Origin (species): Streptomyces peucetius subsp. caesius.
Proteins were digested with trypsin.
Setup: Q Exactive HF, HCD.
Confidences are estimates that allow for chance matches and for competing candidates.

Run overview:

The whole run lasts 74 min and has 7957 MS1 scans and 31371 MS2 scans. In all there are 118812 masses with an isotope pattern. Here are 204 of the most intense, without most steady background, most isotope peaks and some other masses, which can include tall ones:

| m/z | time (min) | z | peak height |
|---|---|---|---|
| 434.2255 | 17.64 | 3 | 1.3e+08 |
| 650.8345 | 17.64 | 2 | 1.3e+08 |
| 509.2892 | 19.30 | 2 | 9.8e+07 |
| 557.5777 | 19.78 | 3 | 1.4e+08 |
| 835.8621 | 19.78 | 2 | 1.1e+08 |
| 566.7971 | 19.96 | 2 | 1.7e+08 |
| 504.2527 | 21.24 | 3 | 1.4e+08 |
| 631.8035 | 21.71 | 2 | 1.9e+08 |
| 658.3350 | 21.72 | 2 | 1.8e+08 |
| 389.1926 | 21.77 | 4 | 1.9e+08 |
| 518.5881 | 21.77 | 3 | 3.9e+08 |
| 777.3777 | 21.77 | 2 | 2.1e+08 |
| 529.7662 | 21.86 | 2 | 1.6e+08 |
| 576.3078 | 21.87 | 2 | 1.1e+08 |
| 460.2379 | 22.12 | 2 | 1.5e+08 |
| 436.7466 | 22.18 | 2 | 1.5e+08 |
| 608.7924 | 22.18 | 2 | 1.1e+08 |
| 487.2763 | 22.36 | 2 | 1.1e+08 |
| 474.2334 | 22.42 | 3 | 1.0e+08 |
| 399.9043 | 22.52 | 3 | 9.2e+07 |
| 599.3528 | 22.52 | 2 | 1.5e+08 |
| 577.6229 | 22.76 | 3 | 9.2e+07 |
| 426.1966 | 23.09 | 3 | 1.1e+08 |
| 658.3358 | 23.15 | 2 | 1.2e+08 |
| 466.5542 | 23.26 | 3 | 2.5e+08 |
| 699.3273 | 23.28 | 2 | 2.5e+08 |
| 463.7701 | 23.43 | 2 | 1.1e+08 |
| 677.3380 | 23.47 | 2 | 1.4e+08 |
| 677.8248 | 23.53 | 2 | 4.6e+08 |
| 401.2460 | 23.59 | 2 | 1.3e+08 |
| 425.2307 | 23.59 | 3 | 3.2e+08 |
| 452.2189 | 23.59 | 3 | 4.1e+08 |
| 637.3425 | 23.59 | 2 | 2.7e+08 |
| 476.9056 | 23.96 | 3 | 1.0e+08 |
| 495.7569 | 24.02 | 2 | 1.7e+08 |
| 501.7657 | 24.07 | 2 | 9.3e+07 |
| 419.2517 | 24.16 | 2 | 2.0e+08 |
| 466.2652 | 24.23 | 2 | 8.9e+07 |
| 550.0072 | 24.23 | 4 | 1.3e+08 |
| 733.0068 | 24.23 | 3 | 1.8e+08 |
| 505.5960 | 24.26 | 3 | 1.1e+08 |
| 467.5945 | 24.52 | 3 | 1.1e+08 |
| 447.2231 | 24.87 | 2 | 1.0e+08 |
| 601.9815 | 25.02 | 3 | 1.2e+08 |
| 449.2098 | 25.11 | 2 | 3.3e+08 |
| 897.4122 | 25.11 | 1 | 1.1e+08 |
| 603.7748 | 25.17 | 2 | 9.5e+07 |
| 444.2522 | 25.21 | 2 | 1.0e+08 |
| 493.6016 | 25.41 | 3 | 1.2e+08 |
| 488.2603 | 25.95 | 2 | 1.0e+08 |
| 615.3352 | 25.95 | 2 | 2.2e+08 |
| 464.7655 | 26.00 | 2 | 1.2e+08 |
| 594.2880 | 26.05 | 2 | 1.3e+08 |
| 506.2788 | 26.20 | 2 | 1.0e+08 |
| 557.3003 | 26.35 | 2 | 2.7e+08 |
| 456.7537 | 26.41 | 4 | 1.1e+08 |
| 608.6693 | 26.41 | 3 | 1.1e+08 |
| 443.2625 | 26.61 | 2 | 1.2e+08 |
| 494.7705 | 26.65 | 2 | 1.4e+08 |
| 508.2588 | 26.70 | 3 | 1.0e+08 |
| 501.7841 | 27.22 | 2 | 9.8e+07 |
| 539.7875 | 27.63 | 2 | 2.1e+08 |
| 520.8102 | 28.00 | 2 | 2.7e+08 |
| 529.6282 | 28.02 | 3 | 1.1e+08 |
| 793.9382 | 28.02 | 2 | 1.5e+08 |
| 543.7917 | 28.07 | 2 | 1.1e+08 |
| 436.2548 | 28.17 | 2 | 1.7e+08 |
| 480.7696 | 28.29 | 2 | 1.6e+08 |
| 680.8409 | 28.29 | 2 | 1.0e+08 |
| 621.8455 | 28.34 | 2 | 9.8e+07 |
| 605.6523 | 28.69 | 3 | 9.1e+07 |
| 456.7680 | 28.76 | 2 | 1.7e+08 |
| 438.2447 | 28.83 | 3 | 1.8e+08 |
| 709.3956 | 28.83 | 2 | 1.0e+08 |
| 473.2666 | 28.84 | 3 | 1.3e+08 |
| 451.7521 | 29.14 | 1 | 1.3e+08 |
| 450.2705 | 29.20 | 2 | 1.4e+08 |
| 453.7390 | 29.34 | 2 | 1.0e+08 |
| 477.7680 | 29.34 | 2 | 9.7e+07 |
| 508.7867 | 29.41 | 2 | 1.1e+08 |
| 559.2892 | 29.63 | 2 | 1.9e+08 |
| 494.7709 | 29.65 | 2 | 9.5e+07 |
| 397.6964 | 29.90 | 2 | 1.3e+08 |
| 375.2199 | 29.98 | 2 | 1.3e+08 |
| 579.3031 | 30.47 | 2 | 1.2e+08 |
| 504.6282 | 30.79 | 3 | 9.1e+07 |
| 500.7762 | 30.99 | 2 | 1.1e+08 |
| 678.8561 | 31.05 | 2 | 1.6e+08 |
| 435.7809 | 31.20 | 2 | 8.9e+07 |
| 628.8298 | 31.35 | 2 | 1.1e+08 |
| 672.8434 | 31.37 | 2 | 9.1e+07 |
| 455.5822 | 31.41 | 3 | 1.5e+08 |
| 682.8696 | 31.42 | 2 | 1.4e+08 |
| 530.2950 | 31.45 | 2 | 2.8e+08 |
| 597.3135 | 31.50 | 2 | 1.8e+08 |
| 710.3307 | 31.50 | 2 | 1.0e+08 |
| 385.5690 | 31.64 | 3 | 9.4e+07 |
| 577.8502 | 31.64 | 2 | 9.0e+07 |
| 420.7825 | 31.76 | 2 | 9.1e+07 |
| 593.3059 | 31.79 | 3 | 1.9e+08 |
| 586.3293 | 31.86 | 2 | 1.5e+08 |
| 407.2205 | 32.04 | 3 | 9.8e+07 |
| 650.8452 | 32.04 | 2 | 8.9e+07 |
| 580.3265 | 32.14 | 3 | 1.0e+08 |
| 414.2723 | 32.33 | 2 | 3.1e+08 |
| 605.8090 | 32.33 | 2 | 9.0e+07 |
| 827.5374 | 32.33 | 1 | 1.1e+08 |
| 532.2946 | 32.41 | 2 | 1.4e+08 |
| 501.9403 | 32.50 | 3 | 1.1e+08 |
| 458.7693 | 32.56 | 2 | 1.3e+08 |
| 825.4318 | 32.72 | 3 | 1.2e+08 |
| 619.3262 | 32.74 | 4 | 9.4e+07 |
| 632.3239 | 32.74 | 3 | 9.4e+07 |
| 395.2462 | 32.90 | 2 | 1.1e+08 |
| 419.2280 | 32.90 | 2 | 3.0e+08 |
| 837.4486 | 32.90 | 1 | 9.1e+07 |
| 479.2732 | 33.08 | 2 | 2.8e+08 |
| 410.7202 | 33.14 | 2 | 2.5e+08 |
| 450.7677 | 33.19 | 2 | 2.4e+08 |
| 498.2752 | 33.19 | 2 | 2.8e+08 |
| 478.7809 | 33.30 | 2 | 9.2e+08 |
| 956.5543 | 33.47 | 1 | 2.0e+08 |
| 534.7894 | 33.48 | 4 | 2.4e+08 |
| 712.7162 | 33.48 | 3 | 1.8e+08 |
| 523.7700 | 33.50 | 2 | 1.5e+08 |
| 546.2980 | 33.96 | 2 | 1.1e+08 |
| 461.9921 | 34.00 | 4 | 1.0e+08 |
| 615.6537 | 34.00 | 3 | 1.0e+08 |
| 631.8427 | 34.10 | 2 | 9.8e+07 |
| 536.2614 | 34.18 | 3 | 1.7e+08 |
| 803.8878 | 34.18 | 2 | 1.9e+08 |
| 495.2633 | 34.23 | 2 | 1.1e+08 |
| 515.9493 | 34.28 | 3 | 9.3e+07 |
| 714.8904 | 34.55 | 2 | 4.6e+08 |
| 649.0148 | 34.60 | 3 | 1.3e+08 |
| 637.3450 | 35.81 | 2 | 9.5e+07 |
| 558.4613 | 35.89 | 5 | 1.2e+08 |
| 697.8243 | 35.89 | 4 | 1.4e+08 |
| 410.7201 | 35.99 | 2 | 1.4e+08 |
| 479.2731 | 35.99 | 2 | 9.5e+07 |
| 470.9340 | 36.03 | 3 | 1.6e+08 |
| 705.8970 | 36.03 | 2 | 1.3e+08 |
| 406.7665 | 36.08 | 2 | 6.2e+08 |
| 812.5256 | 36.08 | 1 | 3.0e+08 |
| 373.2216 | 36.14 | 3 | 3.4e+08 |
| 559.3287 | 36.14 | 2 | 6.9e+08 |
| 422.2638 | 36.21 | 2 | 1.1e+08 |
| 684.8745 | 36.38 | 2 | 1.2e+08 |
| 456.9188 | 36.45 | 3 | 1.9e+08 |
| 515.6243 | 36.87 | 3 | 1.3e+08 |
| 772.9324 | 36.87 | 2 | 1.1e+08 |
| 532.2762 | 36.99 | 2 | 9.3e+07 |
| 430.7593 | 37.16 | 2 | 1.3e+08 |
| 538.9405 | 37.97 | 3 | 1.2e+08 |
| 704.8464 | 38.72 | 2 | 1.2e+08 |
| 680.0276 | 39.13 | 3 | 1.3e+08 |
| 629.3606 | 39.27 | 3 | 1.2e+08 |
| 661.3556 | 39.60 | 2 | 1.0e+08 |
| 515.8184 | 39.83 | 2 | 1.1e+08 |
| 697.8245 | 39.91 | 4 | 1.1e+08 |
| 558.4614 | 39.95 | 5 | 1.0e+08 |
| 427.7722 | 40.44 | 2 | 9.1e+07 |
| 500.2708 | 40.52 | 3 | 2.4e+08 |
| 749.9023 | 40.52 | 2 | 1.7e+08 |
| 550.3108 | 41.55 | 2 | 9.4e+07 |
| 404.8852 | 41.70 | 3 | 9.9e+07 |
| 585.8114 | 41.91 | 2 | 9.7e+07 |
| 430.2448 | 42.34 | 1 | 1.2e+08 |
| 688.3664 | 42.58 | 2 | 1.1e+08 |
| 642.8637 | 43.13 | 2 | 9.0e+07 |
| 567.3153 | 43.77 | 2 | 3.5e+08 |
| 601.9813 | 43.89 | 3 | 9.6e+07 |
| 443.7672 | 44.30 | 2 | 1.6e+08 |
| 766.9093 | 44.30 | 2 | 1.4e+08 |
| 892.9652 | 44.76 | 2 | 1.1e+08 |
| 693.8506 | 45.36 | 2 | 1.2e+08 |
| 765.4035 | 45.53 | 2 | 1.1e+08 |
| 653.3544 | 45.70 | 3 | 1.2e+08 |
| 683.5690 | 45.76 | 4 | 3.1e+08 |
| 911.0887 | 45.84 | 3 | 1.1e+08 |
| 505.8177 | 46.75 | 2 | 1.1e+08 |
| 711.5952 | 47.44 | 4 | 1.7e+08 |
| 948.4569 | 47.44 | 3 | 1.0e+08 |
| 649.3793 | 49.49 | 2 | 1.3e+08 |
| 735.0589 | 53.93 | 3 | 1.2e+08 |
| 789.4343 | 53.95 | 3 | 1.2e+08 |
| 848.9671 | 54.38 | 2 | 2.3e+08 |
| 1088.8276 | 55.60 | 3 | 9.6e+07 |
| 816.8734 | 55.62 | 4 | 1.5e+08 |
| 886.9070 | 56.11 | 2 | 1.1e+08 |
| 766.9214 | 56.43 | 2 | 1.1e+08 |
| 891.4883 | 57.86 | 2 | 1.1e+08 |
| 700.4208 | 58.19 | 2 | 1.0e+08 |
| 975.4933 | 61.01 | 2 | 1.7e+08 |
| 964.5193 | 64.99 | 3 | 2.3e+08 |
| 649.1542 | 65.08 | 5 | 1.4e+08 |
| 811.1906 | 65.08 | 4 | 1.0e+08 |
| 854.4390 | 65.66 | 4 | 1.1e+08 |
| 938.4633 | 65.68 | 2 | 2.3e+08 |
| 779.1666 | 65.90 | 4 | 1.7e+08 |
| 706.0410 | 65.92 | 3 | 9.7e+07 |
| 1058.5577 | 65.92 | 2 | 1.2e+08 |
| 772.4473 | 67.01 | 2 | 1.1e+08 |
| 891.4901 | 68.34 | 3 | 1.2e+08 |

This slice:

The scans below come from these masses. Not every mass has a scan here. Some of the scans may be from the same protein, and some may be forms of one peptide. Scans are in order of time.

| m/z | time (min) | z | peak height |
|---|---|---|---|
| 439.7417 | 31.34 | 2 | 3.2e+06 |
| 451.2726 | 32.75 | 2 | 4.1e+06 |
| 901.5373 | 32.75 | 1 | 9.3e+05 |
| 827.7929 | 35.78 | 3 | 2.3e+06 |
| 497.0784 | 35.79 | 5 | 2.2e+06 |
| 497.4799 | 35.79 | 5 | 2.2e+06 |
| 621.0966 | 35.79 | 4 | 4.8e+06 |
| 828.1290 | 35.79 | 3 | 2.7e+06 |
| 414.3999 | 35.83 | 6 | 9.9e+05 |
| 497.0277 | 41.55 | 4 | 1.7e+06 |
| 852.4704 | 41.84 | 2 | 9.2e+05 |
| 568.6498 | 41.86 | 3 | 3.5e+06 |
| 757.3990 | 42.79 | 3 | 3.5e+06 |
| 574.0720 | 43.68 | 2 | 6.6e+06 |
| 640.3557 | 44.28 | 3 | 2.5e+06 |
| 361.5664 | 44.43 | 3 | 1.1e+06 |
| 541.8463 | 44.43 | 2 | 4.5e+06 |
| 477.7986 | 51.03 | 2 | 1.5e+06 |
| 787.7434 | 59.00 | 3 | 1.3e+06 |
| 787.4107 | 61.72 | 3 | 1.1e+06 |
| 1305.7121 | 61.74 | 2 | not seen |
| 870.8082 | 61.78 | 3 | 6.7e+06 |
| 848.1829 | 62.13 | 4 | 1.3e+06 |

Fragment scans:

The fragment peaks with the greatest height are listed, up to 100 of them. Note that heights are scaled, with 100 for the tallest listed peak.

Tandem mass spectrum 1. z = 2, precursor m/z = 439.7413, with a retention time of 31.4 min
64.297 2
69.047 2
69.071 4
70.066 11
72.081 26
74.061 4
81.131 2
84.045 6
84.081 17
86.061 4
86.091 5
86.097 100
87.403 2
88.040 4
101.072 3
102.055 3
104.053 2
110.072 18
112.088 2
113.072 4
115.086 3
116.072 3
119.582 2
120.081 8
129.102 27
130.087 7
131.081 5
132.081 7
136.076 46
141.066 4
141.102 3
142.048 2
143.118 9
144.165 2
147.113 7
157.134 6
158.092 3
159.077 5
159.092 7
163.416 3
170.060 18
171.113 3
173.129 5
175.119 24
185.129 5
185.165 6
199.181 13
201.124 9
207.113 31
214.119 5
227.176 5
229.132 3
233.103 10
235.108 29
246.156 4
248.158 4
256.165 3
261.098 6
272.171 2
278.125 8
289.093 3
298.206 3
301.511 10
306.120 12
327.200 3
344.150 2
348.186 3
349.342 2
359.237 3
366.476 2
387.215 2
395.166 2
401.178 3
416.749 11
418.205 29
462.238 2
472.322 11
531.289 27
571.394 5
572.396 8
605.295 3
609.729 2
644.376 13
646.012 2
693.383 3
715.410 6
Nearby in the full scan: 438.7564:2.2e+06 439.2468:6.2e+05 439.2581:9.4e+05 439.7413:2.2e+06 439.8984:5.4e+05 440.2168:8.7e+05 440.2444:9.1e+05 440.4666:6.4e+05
Ranking:
#1 YAIIGGER | 0.99
Explained peaks: E-H2O immonium (84.045); L/I immonium (86.097); E immonium (102.055); R-NH3 immonium (112.088); Y immonium (136.076); internal IG-CO (143.118); internal AI-CO (157.134); y1-NH3+ (158.092); internal IG (171.113); y1+ (175.119); internal AI (185.129); internal II-CO (199.181); a2+ (207.113); internal II (227.176); b2+ (235.108); y4-NH3+ (401.178); y4+ (418.205); y5+ (531.289); y6+ (644.376); y7+ (715.410)

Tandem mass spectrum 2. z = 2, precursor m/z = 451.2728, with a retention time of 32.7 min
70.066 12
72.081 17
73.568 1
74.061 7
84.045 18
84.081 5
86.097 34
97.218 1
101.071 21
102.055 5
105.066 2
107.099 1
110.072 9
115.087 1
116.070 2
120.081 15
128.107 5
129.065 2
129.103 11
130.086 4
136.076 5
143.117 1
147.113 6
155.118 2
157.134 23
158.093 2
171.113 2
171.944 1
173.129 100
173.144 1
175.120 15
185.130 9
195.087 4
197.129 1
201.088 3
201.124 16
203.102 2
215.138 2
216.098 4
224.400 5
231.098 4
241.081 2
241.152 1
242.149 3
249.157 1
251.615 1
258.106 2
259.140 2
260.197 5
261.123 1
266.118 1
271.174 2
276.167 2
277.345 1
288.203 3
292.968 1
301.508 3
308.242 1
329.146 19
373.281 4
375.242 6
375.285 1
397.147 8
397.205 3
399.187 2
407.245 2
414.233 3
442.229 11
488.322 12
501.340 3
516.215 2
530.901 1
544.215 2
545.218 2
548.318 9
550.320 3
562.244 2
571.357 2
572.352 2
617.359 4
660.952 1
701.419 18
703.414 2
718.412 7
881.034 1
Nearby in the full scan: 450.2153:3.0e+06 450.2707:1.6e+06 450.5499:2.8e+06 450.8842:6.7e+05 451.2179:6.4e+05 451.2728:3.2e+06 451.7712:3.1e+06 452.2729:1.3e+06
Ranking:
#1 TVAEQLIK | 0.98
Explained peaks: V immonium (72.081); a1+ (74.061); E-H2O immonium (84.045); K-NH3 immonium (84.081); L/I immonium (86.097); Q immonium (101.071); E immonium (102.055); y1-H2O+ (129.103); y1-NH3+ (130.086); y1+ (147.113); a2+ (173.129); b2+ (201.124); y2+ (260.197); internal AEQ (329.146); y3+ (373.281); internal AEQL (442.229); y4+ (501.340); y6+ (701.419)

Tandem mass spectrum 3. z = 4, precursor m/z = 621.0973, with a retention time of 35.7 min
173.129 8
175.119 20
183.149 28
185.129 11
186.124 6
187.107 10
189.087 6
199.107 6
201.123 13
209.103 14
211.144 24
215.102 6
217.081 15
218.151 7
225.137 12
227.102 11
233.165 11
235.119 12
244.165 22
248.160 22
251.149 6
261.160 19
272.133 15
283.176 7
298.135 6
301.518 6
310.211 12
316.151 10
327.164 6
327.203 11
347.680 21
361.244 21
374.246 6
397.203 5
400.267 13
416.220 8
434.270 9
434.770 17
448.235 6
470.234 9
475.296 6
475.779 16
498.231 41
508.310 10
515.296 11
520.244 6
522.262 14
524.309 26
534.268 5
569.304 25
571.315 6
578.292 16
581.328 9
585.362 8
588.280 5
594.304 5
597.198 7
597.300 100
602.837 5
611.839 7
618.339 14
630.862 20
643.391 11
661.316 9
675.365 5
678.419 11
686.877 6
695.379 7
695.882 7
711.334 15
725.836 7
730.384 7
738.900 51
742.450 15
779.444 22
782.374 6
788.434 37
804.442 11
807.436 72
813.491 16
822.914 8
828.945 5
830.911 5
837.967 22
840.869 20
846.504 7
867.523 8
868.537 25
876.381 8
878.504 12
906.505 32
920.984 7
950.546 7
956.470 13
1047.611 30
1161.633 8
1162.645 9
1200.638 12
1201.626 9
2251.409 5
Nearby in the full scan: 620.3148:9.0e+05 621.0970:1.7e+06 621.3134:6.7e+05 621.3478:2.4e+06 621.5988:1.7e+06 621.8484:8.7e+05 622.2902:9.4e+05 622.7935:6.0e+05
Ranking:
#1 RDPEVPLVVSEVNPHAVKDRPK | 0.99
Source protein: Aspartate-semialdehyde dehydrogenase (asd, A0ABY6IJY3)
Explained peaks: internal PL-CO (183.149); internal VS (187.107); internal SE-CO (189.087); internal PE-CO (199.107); internal HA (209.103); internal PL (211.144); internal SE (217.081); internal PE (227.102); internal PH (235.119); y2+ (244.165); y6+++ (248.160); b2+ (272.133); internal VPL (310.211); internal VSE (316.151); b6++ (347.680); y3+ (400.267); a4+ (470.234); y8++ (475.779); b4+ (498.231); y4+ (515.296); y9++ (524.309); a5+ (569.304); y10++ (581.328); b5+ (597.300); y11++ (630.862); y5+ (643.391); y12-NH3++ (686.877); y12++ (695.379); y12++ iso1 (695.882); y13-NH3++ (730.384); y13++ (738.900); y6+ (742.450); a7+ (779.444); y14++ (788.434); b7+ (807.436); y7+ (813.491); y15++ (837.967); a8+ (878.504); b8+ (906.505); y8+ (950.546); y9+ (1047.611); y10+ (1161.633); y10+ iso1 (1162.645)

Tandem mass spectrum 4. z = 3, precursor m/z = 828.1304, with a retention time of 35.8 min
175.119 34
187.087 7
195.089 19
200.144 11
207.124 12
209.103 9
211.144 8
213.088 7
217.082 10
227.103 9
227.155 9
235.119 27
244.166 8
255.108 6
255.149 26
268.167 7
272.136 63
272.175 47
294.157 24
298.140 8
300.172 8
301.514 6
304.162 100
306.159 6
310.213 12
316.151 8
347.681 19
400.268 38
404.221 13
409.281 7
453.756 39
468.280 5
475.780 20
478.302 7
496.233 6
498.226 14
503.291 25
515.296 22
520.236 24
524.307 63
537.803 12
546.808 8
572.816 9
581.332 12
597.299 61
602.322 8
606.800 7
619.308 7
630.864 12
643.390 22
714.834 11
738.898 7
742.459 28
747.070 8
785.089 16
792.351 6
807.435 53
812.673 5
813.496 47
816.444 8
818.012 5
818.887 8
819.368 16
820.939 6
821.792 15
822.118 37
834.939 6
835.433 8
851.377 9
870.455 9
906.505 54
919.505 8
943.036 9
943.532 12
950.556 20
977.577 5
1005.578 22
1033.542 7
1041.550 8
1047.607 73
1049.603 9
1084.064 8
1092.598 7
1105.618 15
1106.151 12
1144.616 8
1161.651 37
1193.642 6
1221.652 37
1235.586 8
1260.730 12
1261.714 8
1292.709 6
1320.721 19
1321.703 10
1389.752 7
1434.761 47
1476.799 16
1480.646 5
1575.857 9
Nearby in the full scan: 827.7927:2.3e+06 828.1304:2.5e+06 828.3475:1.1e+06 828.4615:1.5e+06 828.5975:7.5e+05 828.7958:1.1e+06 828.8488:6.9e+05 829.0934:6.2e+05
Ranking:
#1 RDPEVPLVVSEVNPHAVKDRPK as its M+1 isotope | 0.99
Source protein: Aspartate-semialdehyde dehydrogenase (asd, A0ABY6IJY3)
Explained peaks: internal PH-CO (207.124); internal HA (209.103); internal PL (211.144); internal DP (213.088); internal SE (217.082); internal PE (227.103); internal PH (235.119); y2+ (244.166); b2-NH3+ (255.108); b2+ (272.136); internal VSE-H2O (298.140); internal PHA (306.159); internal VPL (310.213); internal VSE (316.151); b6++ (347.681); y3+ (400.268); b7++ (404.221); internal VPLV (409.281); b8++ (453.756); y8++ (475.780); b4+ (498.226); b9++ (503.291); y4+ (515.296); y9++ (524.307); b10-H2O++ (537.803); b10++ (546.808); y10-NH3++ (572.816); y10++ (581.332); b5+ (597.299); b11-H2O++ (602.322); y11++ (630.864); y5+ (643.390); y13++ (738.898); y6+ (742.459); b7+ (807.435); y7+ (813.496); parent-H2O+++ (821.792); parent-NH3+++ (822.118); b15++ (834.939); b16++ (870.455); b8+ (906.505); y17++ (943.036); y17++ iso1 (943.532); y8+ (950.556); a9+ (977.577); b9+ (1005.578); b19++ (1041.550); y9+ (1047.607); b10+ (1092.598); y20++ (1105.618); y10-NH3+ (1144.616); y10+ (1161.651); b11+ (1221.652); y11+ (1260.730); b12+ (1320.721); y12+ (1389.752); b13+ (1434.761); y13+ (1476.799); y14+ (1575.857)

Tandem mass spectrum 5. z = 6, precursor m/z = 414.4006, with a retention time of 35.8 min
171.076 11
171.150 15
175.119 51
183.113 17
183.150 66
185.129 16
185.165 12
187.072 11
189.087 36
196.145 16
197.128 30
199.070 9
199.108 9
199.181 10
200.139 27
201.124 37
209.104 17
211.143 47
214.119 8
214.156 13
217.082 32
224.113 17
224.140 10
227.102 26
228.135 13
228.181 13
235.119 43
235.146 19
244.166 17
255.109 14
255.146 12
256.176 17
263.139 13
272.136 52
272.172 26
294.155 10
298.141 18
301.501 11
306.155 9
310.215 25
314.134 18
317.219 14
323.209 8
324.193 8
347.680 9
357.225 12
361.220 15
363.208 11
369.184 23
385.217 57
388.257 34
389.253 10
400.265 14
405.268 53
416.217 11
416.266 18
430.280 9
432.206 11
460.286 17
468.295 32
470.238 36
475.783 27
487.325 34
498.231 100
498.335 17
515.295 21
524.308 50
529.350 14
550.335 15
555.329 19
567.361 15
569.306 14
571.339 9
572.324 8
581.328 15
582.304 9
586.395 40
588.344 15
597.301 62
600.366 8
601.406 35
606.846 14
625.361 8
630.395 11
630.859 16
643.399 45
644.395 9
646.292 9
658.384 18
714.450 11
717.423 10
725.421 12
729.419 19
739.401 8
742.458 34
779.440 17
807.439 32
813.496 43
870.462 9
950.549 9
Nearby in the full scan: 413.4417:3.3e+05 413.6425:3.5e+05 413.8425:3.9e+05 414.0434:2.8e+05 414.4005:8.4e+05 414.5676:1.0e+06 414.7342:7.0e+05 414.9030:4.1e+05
Same neutral mass as scan 3, in a different charge state and at about the same time. Recurring here: scan 3's y4+, y6+, y7+, y8+, y8++, y9++, y10++ and y11++.
Ranking:
#1 RDPEVPLVVSEVNPHAVKDRPK | 0.99
Source protein: Aspartate-semialdehyde dehydrogenase (asd, A0ABY6IJY3)
Explained peaks: y2+ (244.166); b2-NH3+ (255.109); b2+ (272.136); internal PHA (306.155); internal VPL (310.215); b6++ (347.680); b3+ (369.184); y3+ (400.265); a4+ (470.238); y8++ (475.783); b4+ (498.231); y4+ (515.295); y9++ (524.308); a5+ (569.306); y10-H2O++ (572.324); y10++ (581.328); b5+ (597.301); internal PLVVSE (625.361); y11++ (630.859); y6+ (742.458); a7+ (779.440); b7+ (807.439); y7+ (813.496); b16++ (870.462); y8+ (950.549)
Probable second peptide in the scan: QLVVAGIK (2+, m/z 414.27): y3+ (317.219); y4+ (388.257); y5+ (487.325); y6+ (586.395)

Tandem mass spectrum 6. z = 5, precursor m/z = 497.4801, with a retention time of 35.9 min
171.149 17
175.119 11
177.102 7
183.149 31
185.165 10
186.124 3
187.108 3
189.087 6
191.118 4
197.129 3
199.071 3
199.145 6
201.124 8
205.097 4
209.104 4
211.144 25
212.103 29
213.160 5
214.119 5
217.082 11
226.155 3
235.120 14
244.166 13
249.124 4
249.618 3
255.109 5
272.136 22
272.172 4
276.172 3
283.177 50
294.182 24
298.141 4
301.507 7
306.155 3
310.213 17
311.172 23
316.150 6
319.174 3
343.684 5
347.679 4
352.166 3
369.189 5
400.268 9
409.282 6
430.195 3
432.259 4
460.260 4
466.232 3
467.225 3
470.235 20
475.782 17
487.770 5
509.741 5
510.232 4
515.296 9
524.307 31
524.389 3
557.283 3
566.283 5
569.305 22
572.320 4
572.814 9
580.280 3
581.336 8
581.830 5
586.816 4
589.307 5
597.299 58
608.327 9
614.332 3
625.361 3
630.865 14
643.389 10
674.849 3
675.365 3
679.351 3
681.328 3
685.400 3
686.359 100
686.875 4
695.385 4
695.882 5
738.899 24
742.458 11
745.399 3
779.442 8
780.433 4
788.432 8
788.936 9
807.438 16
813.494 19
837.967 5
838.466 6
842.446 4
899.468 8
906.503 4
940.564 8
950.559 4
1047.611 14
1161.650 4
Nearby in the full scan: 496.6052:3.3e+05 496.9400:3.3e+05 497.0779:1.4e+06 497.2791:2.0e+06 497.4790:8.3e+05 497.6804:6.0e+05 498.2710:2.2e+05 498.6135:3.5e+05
Ranking:
#1 RDPEVPLVVSEVNPHAVKDRPK as its M+2 isotope | 0.99
Source protein: Aspartate-semialdehyde dehydrogenase (asd, A0ABY6IJY3)
Explained peaks: y2-H2O+ (226.155); y2+ (244.166); b4++ (249.618); b2-NH3+ (255.109); b2+ (272.136); internal VSE-H2O (298.141); internal PHA (306.155); internal VPL (310.213); internal VNP (311.172); internal VSE (316.150); b6++ (347.679); b3-NH3+ (352.166); b3+ (369.189); y3+ (400.268); internal VPLV (409.282); internal SEVN (430.195); y8++ (475.782); y4+ (515.296); y9++ (524.307); a5+ (569.305); y10-H2O++ (572.320); y10-NH3++ (572.814); b5-NH3+ (580.280); y10++ (581.336); b5+ (597.299); internal PLVVSE (625.361); y11++ (630.865); y5+ (643.389); y12-NH3++ (686.875); y12++ (695.385); y12++ iso1 (695.882); y13++ (738.899); y6+ (742.458); a7+ (779.442); y14++ (788.432); y14++ iso1 (788.936); b7+ (807.438); y7+ (813.494); y15++ (837.967); y15++ iso1 (838.466); b8+ (906.503); y8+ (950.559); y9+ (1047.611); y10+ (1161.650)

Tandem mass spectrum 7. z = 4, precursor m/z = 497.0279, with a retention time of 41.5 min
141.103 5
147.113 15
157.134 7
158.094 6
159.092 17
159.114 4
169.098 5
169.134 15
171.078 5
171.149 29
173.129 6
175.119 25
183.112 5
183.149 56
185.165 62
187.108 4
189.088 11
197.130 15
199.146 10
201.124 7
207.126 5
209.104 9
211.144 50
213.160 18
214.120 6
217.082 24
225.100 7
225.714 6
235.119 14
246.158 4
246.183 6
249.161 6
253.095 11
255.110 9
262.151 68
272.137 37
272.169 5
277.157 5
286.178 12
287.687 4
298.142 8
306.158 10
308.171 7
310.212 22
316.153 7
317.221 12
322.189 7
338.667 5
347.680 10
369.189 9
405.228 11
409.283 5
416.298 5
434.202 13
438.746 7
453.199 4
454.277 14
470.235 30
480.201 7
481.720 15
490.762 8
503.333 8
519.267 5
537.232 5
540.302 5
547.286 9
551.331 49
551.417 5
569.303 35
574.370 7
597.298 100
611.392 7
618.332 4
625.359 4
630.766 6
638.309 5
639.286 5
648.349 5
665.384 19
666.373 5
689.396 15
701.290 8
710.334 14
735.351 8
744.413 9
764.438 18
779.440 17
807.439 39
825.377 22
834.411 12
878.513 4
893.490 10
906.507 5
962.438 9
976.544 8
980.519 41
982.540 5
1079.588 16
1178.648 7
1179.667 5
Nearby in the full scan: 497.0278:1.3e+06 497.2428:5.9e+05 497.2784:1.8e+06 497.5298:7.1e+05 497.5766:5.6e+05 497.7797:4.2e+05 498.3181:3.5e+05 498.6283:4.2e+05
Compared with scan 5, this peptide measures about 496.28 Da lighter. Shared peaks include that scan's b2+, b3+, b5+, b6++ and b7+. Moved by the same mass: scan 5's y6+ to 246.183 (y2+ here), y7+ to 317.221 (y3+ here), y8+ to 454.277 (y4+ here).
Ranking:
#1 RDPEVPLVVSEVNPHAVK | 0.99
Source protein: Aspartate-semialdehyde dehydrogenase (asd, A0ABY6IJY3)
Explained peaks: y1+ (147.113); y3++ (159.114); y2+ (246.183); b2-NH3+ (255.110); b2+ (272.137); internal VVS (286.178); internal VSE-H2O (298.142); internal PHA (306.158); internal HAV (308.171); internal VPL (310.212); internal VSE (316.153); y3+ (317.221); b6++ (347.680); b3+ (369.189); internal PHAV (405.228); internal VPLV (409.283); y4+ (454.277); y9++ (490.762); y10++ (540.302); y5+ (551.331); a5+ (569.303); b5+ (597.298); internal PLVVSE (625.359); y6-NH3+ (648.349); y6+ (665.384); y7+ (764.438); a7+ (779.440); b7+ (807.439); a8+ (878.513); y8+ (893.490); b8+ (906.507); y9+ (980.519); y10+ (1079.588); y11+ (1178.648)
Probable second peptide in the scan: LVWEHDYLGDSR (3+, m/z 497.24): y1+ (175.119); b2+ (213.160); y2+ (262.151); y4+ (434.202); y5+ (547.286); y7+ (825.377); y8+ (962.438)

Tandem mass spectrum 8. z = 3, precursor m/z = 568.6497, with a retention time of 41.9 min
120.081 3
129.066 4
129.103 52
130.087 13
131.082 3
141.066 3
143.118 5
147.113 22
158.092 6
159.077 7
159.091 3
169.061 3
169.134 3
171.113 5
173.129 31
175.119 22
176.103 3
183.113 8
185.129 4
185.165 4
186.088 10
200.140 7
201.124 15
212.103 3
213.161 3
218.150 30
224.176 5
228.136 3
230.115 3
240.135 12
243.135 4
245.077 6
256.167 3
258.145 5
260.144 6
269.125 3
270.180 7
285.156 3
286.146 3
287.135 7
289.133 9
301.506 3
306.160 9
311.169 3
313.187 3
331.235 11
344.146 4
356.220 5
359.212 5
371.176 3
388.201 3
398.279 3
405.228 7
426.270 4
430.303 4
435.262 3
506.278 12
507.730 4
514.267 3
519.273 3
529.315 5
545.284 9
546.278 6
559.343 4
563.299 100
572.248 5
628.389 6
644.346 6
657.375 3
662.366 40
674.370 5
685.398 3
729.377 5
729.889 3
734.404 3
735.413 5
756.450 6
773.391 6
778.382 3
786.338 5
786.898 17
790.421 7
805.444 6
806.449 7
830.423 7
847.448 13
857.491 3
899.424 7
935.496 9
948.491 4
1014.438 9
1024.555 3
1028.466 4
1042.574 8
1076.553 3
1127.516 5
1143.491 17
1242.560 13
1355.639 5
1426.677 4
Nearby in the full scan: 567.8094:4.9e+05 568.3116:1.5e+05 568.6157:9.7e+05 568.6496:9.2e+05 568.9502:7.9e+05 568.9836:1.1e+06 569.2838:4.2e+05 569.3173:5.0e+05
Ranking:
#1 MKVGIVGATGQVGTVMR | 0.98
Source protein: Aspartate-semialdehyde dehydrogenase (asd, A0ABY6IJY3)
Explained peaks: y1-NH3+ (158.092); y1+ (175.119); internal GAT-H2O (212.103); internal VGA (228.136); internal GAT (230.115); internal VGT-H2O (240.135); internal VGT (258.145); b2+ (260.144); internal TGQ-H2O (269.125); internal VGI (270.180); internal GQV (285.156); internal TGQ (287.135); y2-NH3+ (289.133); y2+ (306.160); b3+ (359.212); y3-NH3+ (388.201); internal KVGI (398.279); y3+ (405.228); y4+ (506.278); b5+ (529.315); y5-H2O+ (545.284); y5-NH3+ (546.278); y5+ (563.299); b6+ (628.389); y6-H2O+ (644.346); y6+ (662.366); b7+ (685.398); b8+ (756.450); y7-NH3+ (773.391); y7+ (790.421); y8-NH3+ (830.423); y8+ (847.448); b9+ (857.491); y9+ (948.491); b11-H2O+ (1024.555); b11+ (1042.574); y11+ (1076.553)

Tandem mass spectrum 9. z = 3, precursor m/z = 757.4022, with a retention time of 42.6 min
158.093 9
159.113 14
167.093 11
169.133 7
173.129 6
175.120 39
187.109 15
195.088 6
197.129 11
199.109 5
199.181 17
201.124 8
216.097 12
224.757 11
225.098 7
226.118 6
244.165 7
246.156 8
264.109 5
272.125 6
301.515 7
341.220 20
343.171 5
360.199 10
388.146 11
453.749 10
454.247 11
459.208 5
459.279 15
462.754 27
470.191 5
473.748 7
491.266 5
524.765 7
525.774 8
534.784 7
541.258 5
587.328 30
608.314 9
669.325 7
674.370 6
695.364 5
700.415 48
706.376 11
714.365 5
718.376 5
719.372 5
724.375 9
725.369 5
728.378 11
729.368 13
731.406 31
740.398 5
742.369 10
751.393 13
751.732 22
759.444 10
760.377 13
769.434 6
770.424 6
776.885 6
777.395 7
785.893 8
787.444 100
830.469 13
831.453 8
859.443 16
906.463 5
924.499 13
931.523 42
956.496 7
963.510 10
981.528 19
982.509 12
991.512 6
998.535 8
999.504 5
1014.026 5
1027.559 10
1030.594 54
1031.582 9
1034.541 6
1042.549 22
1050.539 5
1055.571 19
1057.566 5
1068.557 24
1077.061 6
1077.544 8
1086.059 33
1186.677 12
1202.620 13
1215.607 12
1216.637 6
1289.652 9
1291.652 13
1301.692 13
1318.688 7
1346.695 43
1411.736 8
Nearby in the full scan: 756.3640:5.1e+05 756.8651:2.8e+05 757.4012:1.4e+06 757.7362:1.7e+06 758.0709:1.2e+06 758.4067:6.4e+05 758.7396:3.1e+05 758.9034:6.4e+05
Ranking:
#1 VSGTC(cam)VRVPVFSGHSLQVNAR | 0.99
Source protein: Aspartate-semialdehyde dehydrogenase (asd, A0ABY6IJY3)
Explained peaks: y1-NH3+ (158.093); a2+ (159.113); internal GH-CO (167.093); internal VP-CO (169.133); internal SL-CO (173.129); y1+ (175.120); b2+ (187.109); internal GH (195.088); internal VP (197.129); internal SL (201.124); internal HS (225.098); b3-H2O+ (226.118); y2+ (246.156); internal LQV (341.220); y3-NH3+ (343.171); y3+ (360.199); y8-H2O++ (453.749); y8-NH3++ (454.247); y8++ (462.754); y9++ (491.266); y10-H2O++ (525.774); y10++ (534.784); y5+ (587.328); y11++ (608.314); y19+++ (695.364); y6+ (700.415); y13++ (706.376); y20+++ (724.375); b14++ (742.369); parent-H2O+++ (751.393); parent-NH3+++ (751.732); b7+ (760.377); y7-H2O+ (769.434); y7-NH3+ (770.424); b15-H2O++ (776.885); b15-NH3++ (777.395); b15++ (785.893); y7+ (787.444); a8+ (831.453); b8+ (859.443); b17++ (906.463); y8+ (924.499); b9+ (956.496); y17++ (963.510); y9+ (981.528); y18++ (1014.026); y19++ (1042.549); y10-H2O+ (1050.539); b10+ (1055.571); y10+ (1068.557); y20-H2O++ (1077.061); y20-NH3++ (1077.544); y20++ (1086.059); b11+ (1202.620); y11+ (1215.607); b12+ (1289.652); a13+ (1318.688); b13+ (1346.695); y13+ (1411.736)

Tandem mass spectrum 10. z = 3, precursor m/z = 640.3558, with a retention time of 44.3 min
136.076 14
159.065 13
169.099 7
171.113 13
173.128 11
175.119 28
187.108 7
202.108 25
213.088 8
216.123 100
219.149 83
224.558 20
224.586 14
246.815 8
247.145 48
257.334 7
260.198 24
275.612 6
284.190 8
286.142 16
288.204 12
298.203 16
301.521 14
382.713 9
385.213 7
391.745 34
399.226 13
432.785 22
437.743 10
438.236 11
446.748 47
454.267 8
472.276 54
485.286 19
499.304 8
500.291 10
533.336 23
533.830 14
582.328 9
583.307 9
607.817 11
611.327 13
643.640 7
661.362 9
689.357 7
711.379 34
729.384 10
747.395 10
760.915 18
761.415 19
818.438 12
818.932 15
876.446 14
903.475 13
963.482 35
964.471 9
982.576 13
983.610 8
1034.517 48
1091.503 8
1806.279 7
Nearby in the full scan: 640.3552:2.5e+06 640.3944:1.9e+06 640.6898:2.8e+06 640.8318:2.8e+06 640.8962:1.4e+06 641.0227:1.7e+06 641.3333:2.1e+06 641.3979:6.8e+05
Ranking:
#1 LGLDVTVLTDQPQAHRR | 0.99
Explained peaks: b2+ (171.113); y1+ (175.119); y6++ (382.713); b4+ (399.226); y7-NH3++ (438.236); y7++ (446.748); y10++ (611.327); y12++ (711.379); y6-NH3+ (747.395); y13++ (760.915); y13++ iso1 (761.415); y14++ (818.438); y16++ (903.475)

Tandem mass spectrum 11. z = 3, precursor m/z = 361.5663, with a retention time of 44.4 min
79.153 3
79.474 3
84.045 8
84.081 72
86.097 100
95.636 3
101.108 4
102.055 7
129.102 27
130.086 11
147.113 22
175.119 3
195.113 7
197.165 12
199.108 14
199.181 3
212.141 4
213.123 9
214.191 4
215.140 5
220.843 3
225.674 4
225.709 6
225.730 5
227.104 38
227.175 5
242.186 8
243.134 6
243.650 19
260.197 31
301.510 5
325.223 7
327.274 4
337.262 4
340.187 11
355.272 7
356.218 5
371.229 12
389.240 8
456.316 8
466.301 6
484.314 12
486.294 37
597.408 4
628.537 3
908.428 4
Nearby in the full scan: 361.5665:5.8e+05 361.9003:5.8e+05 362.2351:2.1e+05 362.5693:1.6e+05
Ranking:
#1 KILEIPELK | 0.99
Source protein: Aspartate-semialdehyde dehydrogenase (asd, A0ABY6IJY3)
Explained peaks: E-H2O immonium (84.045); K-NH3 immonium (84.081); L/I immonium (86.097); a1+ (101.108); E immonium (102.055); y1-H2O+ (129.102); y1-NH3+ (130.086); y1+ (147.113); internal PE-CO (199.108); internal IL-CO (199.181); a2+ (214.191); internal LE-CO (215.140); internal PE (227.104); internal IL (227.175); b2+ (242.186); internal LE (243.134); y4++ (243.650); y2+ (260.197); a3+ (327.274); b3-H2O+ (337.262); internal EIP (340.187); b3+ (355.272); internal ILE (356.218); y3-H2O+ (371.229); y3+ (389.240); a4+ (456.316); b4-H2O+ (466.301); b4+ (484.314); y4+ (486.294)

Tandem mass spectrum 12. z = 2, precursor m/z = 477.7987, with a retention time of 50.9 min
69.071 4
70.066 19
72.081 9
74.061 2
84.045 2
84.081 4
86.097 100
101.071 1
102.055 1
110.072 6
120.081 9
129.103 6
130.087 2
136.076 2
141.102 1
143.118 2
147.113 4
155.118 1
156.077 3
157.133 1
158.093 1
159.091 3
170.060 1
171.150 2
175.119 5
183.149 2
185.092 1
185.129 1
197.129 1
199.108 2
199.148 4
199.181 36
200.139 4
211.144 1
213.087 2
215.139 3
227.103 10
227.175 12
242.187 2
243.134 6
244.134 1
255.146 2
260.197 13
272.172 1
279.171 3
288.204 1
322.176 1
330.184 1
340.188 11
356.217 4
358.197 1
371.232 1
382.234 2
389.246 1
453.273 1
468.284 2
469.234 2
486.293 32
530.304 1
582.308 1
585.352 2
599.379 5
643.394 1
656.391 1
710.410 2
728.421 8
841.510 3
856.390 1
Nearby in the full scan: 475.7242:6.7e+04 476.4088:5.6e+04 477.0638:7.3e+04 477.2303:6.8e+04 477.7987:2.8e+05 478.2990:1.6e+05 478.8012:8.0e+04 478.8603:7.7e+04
Relative to scan 11, the neutral mass is about 128.09 Da lighter. Shared peaks include scan 11's y1+, y2+ and y4+. Moved by the same mass: that scan's b3+ to 227.175 (b2+ here), b4+ to 356.217 (b3+ here).
Ranking:
#1 ILEIPELK | 0.99
Source protein: Aspartate-semialdehyde dehydrogenase (asd, A0ABY6IJY3)
Explained peaks: P immonium (70.066); E-H2O immonium (84.045); K-NH3 immonium (84.081); L/I immonium (86.097); E immonium (102.055); y1-H2O+ (129.103); y1-NH3+ (130.087); y1+ (147.113); internal IP-CO (183.149); internal PE-CO (199.108); a2+ (199.181); internal IP (211.144); internal LE-CO (215.139); internal PE (227.103); b2+ (227.175); y2-H2O+ (242.187); internal LE (243.134); y2+ (260.197); internal EIP-H2O (322.176); internal EIP (340.188); b3+ (356.217); y3-H2O+ (371.232); internal LEIP (453.273); y4-H2O+ (468.284); internal EIPE (469.234); y4+ (486.293); y5+ (599.379); y6-H2O+ (710.410); y6+ (728.421); y7+ (841.510)

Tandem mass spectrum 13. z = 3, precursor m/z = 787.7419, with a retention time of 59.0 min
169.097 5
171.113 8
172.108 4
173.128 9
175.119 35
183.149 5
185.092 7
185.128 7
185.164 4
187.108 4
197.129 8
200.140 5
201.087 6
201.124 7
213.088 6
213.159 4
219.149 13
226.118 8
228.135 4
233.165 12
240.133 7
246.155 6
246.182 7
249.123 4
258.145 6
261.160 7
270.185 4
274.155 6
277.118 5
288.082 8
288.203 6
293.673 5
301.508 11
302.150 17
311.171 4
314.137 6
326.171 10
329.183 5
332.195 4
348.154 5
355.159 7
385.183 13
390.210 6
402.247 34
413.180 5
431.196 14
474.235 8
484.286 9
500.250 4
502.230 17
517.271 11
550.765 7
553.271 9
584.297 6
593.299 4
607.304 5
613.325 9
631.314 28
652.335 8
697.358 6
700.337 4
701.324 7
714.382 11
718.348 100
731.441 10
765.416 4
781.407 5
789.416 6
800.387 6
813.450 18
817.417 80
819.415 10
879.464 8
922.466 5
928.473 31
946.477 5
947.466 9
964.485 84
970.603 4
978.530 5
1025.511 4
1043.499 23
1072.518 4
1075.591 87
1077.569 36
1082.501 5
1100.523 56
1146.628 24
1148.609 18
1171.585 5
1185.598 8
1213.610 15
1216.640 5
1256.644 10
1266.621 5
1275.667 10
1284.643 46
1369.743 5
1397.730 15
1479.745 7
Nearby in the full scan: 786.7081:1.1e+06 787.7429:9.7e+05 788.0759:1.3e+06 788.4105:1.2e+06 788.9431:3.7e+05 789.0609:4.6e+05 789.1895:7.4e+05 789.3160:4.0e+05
Ranking:
#1 IRVDETVDN(deam)GLALFVSNDNLR | 0.99
Source protein: Aspartate-semialdehyde dehydrogenase (asd, A0ABY6IJY3)
Explained peaks: internal VS-H2O (169.097); internal GL (171.113); internal TV-CO (173.128); y1+ (175.119); internal LA (185.128); internal VS (187.108); internal NL-CO (200.140); internal TV (201.124); internal NL (228.135); internal LF-CO (233.165); internal LF (261.160); internal DN(deam)G (288.082); y2+ (288.203); internal ALF (332.195); y3+ (402.247); y8-NH3++ (474.235); b4+ (484.286); y4-NH3+ (500.250); y4+ (517.271); b10++ (550.765); b11++ (607.304); b5+ (613.325); y5+ (631.314); b6-NH3+ (697.358); y6-H2O+ (700.337); y6-NH3+ (701.324); b6+ (714.382); y6+ (718.348); y7-NH3+ (800.387); b7+ (813.450); y7+ (817.417); b8+ (928.473); y8-H2O+ (946.477); y8-NH3+ (947.466); y8+ (964.485); b9+ (1043.499); y9+ (1077.569); b10-H2O+ (1082.501); b10+ (1100.523); y10+ (1148.609); b11+ (1213.610); a12+ (1256.644); b12-H2O+ (1266.621); b12+ (1284.643); b13+ (1397.730)

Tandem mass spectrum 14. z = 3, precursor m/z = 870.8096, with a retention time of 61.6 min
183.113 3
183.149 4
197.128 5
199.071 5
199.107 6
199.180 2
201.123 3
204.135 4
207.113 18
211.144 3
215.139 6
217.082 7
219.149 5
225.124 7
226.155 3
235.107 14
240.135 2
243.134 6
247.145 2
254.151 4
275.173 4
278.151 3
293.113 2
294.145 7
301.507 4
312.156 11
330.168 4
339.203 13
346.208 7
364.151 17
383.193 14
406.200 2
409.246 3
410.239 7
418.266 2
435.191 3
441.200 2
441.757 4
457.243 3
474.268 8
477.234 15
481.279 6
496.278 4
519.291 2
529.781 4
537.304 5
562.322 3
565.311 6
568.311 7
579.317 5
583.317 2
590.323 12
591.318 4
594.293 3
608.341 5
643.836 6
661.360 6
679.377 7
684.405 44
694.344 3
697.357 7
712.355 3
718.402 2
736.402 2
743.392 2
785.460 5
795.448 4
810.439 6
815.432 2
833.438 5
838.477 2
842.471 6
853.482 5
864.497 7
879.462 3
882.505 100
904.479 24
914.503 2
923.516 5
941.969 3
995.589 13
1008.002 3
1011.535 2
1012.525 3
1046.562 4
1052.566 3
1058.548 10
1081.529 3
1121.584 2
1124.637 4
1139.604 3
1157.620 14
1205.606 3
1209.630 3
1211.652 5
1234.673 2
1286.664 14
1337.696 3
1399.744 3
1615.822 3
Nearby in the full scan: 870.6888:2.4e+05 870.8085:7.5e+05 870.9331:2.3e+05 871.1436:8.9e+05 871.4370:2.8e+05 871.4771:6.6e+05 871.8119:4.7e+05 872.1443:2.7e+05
Ranking:
#1 AYELLKDAPGVELSEIPTPLQAAGK | 0.99
Source protein: Aspartate-semialdehyde dehydrogenase (asd, A0ABY6IJY3)
Explained peaks: internal LS-H2O (183.113); internal IP-CO (183.149); internal SE-H2O (199.071); internal PT (199.107); internal LS (201.123); y2+ (204.135); a2+ (207.113); internal IP (211.144); internal EL-CO (215.139); internal SE (217.082); internal EL-H2O (225.124); b2+ (235.107); internal EL (243.134); internal PGV (254.151); y3+ (275.173); internal YE (293.113); internal ELS-H2O (312.156); internal ELS (330.168); internal PLQ (339.203); y4+ (346.208); b3+ (364.151); internal PGVE (383.193); internal YEL (406.200); internal IPTP (409.246); internal PLQA (410.239); y9++ (441.757); y5-NH3+ (457.243); y5+ (474.268); b4+ (477.234); internal PLQAA (481.279); internal PGVEL (496.278); b10++ (529.781); internal PTPLQ (537.304); a5+ (562.322); b11++ (579.317); b5+ (590.323); internal PTPLQA (608.341); b12++ (643.836); y7+ (684.405); y8+ (785.460); b7-H2O+ (815.432); b7+ (833.438); y9-H2O+ (864.497); y9+ (882.505); b8+ (904.479); y10+ (995.589); b19++ (1012.525); b10+ (1058.548); y11+ (1124.637); b11-H2O+ (1139.604); b11+ (1157.620); y12+ (1211.652); b12+ (1286.664); b13+ (1399.744); b15+ (1615.822)

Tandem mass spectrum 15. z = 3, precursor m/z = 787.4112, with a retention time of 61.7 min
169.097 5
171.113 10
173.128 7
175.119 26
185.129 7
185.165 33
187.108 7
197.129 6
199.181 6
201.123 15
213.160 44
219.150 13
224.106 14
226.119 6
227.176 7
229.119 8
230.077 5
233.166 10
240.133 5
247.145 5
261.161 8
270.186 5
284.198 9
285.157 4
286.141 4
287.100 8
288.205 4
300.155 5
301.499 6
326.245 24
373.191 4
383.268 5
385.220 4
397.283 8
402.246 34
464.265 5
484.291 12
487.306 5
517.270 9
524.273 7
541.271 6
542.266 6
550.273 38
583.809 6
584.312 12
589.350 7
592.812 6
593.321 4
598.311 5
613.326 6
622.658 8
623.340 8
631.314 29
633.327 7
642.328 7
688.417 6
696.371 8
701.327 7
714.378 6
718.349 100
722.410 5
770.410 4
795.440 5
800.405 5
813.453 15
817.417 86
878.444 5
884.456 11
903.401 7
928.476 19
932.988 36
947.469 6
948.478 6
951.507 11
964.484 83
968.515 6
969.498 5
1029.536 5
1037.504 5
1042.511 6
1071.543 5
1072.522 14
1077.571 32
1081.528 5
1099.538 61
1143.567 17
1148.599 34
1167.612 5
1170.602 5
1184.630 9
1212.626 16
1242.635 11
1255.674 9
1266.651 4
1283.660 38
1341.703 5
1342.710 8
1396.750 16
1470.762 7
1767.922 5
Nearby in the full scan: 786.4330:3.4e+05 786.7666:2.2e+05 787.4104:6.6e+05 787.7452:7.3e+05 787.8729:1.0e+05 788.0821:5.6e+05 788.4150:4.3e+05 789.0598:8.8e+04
Against scan 13, the neutral mass is about 0.99 Da lighter. Recurring here: that scan's y3+, y4+, y5+, y6+, y7+, y8+, y9+ and y10+. Moved by the same mass, divided by the ion's charge: that scan's b9+ to 1042.511, b10+ to 1099.538, b10++ to 550.273, b11+ to 1212.626, b12+ to 1283.660.
Ranking:
#1 IRVDETVDNGLALFVSNDNLR | 0.99
Source protein: Aspartate-semialdehyde dehydrogenase (asd, A0ABY6IJY3)
Explained peaks: internal VS-H2O (169.097); internal GL (171.113); internal TV-CO (173.128); y1+ (175.119); internal LA (185.129); internal VS (187.108); internal TV (201.123); internal FV-CO (219.150); internal DN (230.077); internal LF-CO (233.166); internal FV (247.145); internal LF (261.161); internal NGL (285.157); internal DNG (287.100); y2+ (288.205); y3-NH3+ (385.220); y3+ (402.246); b4+ (484.291); y4+ (517.270); b10-H2O++ (541.271); b10++ (550.273); b5+ (613.326); y5+ (631.314); b12-H2O++ (633.327); b12++ (642.328); b6-H2O+ (696.371); y6-NH3+ (701.327); b6+ (714.378); y6+ (718.349); b7-H2O+ (795.440); b7+ (813.453); y7+ (817.417); b8+ (928.476); y8-NH3+ (947.469); y8-NH3+ iso1 (948.478); y8+ (964.484); y19-NH3++ (1037.504); b9+ (1042.511); a10+ (1071.543); y9+ (1077.571); b10-H2O+ (1081.528); b10+ (1099.538); y10+ (1148.599); a11+ (1184.630); b11+ (1212.626); b12+ (1283.660); b13+ (1396.750)

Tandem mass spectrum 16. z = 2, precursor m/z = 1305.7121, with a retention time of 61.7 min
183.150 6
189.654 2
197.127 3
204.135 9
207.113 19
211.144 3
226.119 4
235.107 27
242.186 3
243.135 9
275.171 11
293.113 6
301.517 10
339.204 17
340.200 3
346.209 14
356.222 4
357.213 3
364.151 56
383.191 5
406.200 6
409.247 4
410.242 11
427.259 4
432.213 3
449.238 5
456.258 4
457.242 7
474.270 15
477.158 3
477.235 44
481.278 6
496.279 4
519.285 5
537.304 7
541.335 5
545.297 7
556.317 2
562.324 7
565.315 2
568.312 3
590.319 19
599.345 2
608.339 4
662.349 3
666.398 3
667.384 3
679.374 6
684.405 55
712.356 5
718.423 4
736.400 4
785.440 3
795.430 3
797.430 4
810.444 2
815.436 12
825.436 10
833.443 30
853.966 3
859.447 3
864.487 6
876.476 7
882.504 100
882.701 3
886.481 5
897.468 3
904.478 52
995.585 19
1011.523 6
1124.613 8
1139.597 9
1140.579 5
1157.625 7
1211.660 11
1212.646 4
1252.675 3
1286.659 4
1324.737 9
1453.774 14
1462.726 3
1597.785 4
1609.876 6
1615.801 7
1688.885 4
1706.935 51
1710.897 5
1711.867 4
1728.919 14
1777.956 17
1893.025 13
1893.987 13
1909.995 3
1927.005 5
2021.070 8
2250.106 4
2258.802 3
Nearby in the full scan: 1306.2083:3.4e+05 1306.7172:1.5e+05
Same neutral mass as scan 14, in a different charge state and at about the same time. Shared peaks include that scan's y3+, y4+, y5+, y7+, y9+, y10+, y11+ and y12+.
Ranking:
#1 AYELLKDAPGVELSEIPTPLQAAGK | 0.99
Source protein: Aspartate-semialdehyde dehydrogenase (asd, A0ABY6IJY3)
Explained peaks: internal IP-CO (183.150); y2+ (204.135); a2+ (207.113); internal IP (211.144); internal APG (226.119); b2+ (235.107); internal LK (242.186); internal EL (243.135); y3+ (275.171); internal YE (293.113); internal PLQ (339.204); y4+ (346.209); internal LKD (357.213); b3+ (364.151); internal PGVE (383.191); internal YEL (406.200); internal IPTP (409.247); internal PLQA (410.242); a4+ (449.238); y5-NH3+ (457.242); y5+ (474.270); b4+ (477.235); internal PLQAA (481.278); internal PGVEL (496.279); internal YELL (519.285); internal PTPLQ (537.304); a5+ (562.324); b5+ (590.319); internal PTPLQA (608.339); y7-NH3+ (667.384); y7+ (684.405); b6+ (718.423); y8+ (785.440); b7-H2O+ (815.436); b7+ (833.443); y17++ (853.966); y9-H2O+ (864.487); y9+ (882.504); b8-H2O+ (886.481); b8+ (904.478); y10+ (995.585); y11+ (1124.613); b11-H2O+ (1139.597); b11-NH3+ (1140.579); b11+ (1157.625); y12+ (1211.660); b12+ (1286.659); y13+ (1324.737); y14+ (1453.774); b15-H2O+ (1597.785); y16+ (1609.876); b15+ (1615.801); y17+ (1706.935); b16-H2O+ (1710.897); b16-NH3+ (1711.867); b16+ (1728.919); y18+ (1777.956); y19+ (1893.025); b18-NH3+ (1909.995); b18+ (1927.005); y20+ (2021.070)

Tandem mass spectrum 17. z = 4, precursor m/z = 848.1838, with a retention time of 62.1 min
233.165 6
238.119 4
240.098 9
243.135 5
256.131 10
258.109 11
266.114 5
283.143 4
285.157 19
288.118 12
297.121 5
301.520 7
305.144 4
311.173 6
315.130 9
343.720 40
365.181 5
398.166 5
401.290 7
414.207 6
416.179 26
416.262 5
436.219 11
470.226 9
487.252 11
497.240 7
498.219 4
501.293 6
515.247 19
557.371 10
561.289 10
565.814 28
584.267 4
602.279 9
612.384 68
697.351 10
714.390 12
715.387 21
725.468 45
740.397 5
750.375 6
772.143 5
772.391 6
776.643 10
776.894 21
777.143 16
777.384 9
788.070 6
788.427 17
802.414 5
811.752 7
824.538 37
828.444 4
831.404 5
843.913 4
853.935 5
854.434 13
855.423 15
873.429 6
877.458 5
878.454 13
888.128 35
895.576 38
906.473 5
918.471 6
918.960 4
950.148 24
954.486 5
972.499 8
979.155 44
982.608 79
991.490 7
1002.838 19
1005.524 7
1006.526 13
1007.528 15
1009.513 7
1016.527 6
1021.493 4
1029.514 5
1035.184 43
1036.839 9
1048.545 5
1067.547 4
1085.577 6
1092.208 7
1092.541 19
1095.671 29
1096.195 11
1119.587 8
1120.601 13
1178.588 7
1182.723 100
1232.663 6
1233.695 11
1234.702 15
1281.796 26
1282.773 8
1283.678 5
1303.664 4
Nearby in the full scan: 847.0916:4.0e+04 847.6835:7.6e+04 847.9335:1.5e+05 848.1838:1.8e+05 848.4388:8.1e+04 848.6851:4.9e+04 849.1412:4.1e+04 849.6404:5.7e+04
Ranking:
#1 IGNPASWTQALAARDESGGFIDEVTDREILR as its M+2 isotope | 0.99
Explained peaks: internal PAS-H2O (238.119); internal PAS (256.131); internal NPA (283.143); b3+ (285.157); y5++ (343.720); b4-NH3+ (365.181); y3+ (401.290); internal AARD (414.207); b5-NH3+ (436.219); y8++ (501.293); y9++ (565.814); y20+++ (750.375); y28++++ (776.643); b15++ (776.894); y21+++ (788.070); y22+++ (811.752); y15++ (853.935); y23+++ (854.434); y24+++ (888.128); y16++ (918.471); y25+++ (950.148); y26+++ (979.155); y27+++ (1002.838); y28+++ (1035.184); y30+++ (1092.208); y30+++ iso1 (1092.541)

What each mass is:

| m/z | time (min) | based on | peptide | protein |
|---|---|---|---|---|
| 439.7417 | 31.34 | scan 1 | YAIIGGER | - |
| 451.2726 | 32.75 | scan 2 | TVAEQLIK | - |
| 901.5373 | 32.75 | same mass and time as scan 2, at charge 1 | TVAEQLIK | - |
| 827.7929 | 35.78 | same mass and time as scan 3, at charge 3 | RDPEVPLVVSEVNPHAVKDRPK | asd |
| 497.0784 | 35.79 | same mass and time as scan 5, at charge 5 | RDPEVPLVVSEVNPHAVKDRPK | asd |
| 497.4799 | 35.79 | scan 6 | RDPEVPLVVSEVNPHAVKDRPK as its M+2 isotope | asd |
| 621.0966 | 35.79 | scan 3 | RDPEVPLVVSEVNPHAVKDRPK | asd |
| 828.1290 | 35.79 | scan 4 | RDPEVPLVVSEVNPHAVKDRPK as its M+1 isotope | asd |
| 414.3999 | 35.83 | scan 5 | RDPEVPLVVSEVNPHAVKDRPK | asd |
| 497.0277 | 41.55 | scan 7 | RDPEVPLVVSEVNPHAVK | asd |
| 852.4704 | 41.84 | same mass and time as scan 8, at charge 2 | MKVGIVGATGQVGTVMR | asd |
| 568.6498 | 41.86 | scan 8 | MKVGIVGATGQVGTVMR | asd |
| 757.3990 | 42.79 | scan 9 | VSGTC(cam)VRVPVFSGHSLQVNAR | asd |
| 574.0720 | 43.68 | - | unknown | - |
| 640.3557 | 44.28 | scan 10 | LGLDVTVLTDQPQAHRR | - |
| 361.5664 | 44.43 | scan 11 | KILEIPELK | asd |
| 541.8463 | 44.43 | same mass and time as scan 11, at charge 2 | KILEIPELK | asd |
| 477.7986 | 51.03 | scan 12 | ILEIPELK | asd |
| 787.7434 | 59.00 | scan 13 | IRVDETVDN(deam)GLALFVSNDNLR | asd |
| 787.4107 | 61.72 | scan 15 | IRVDETVDNGLALFVSNDNLR | asd |
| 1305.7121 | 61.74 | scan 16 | AYELLKDAPGVELSEIPTPLQAAGK | asd |
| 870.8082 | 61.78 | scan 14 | AYELLKDAPGVELSEIPTPLQAAGK | asd |
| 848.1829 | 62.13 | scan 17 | IGNPASWTQALAARDESGGFIDEVTDREILR as its M+2 isotope | - |

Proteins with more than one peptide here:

- Scans 3, 4, 5, 6, 7, 8, 9, 11, 12, 13, 14, 15 and 16: 8 peptides of Aspartate-semialdehyde dehydrogenase (asd, A0ABY6IJY3). These scans cover residues 1-17, 98-119, 231-260, 270-294 and 302-322 of its 342 residues.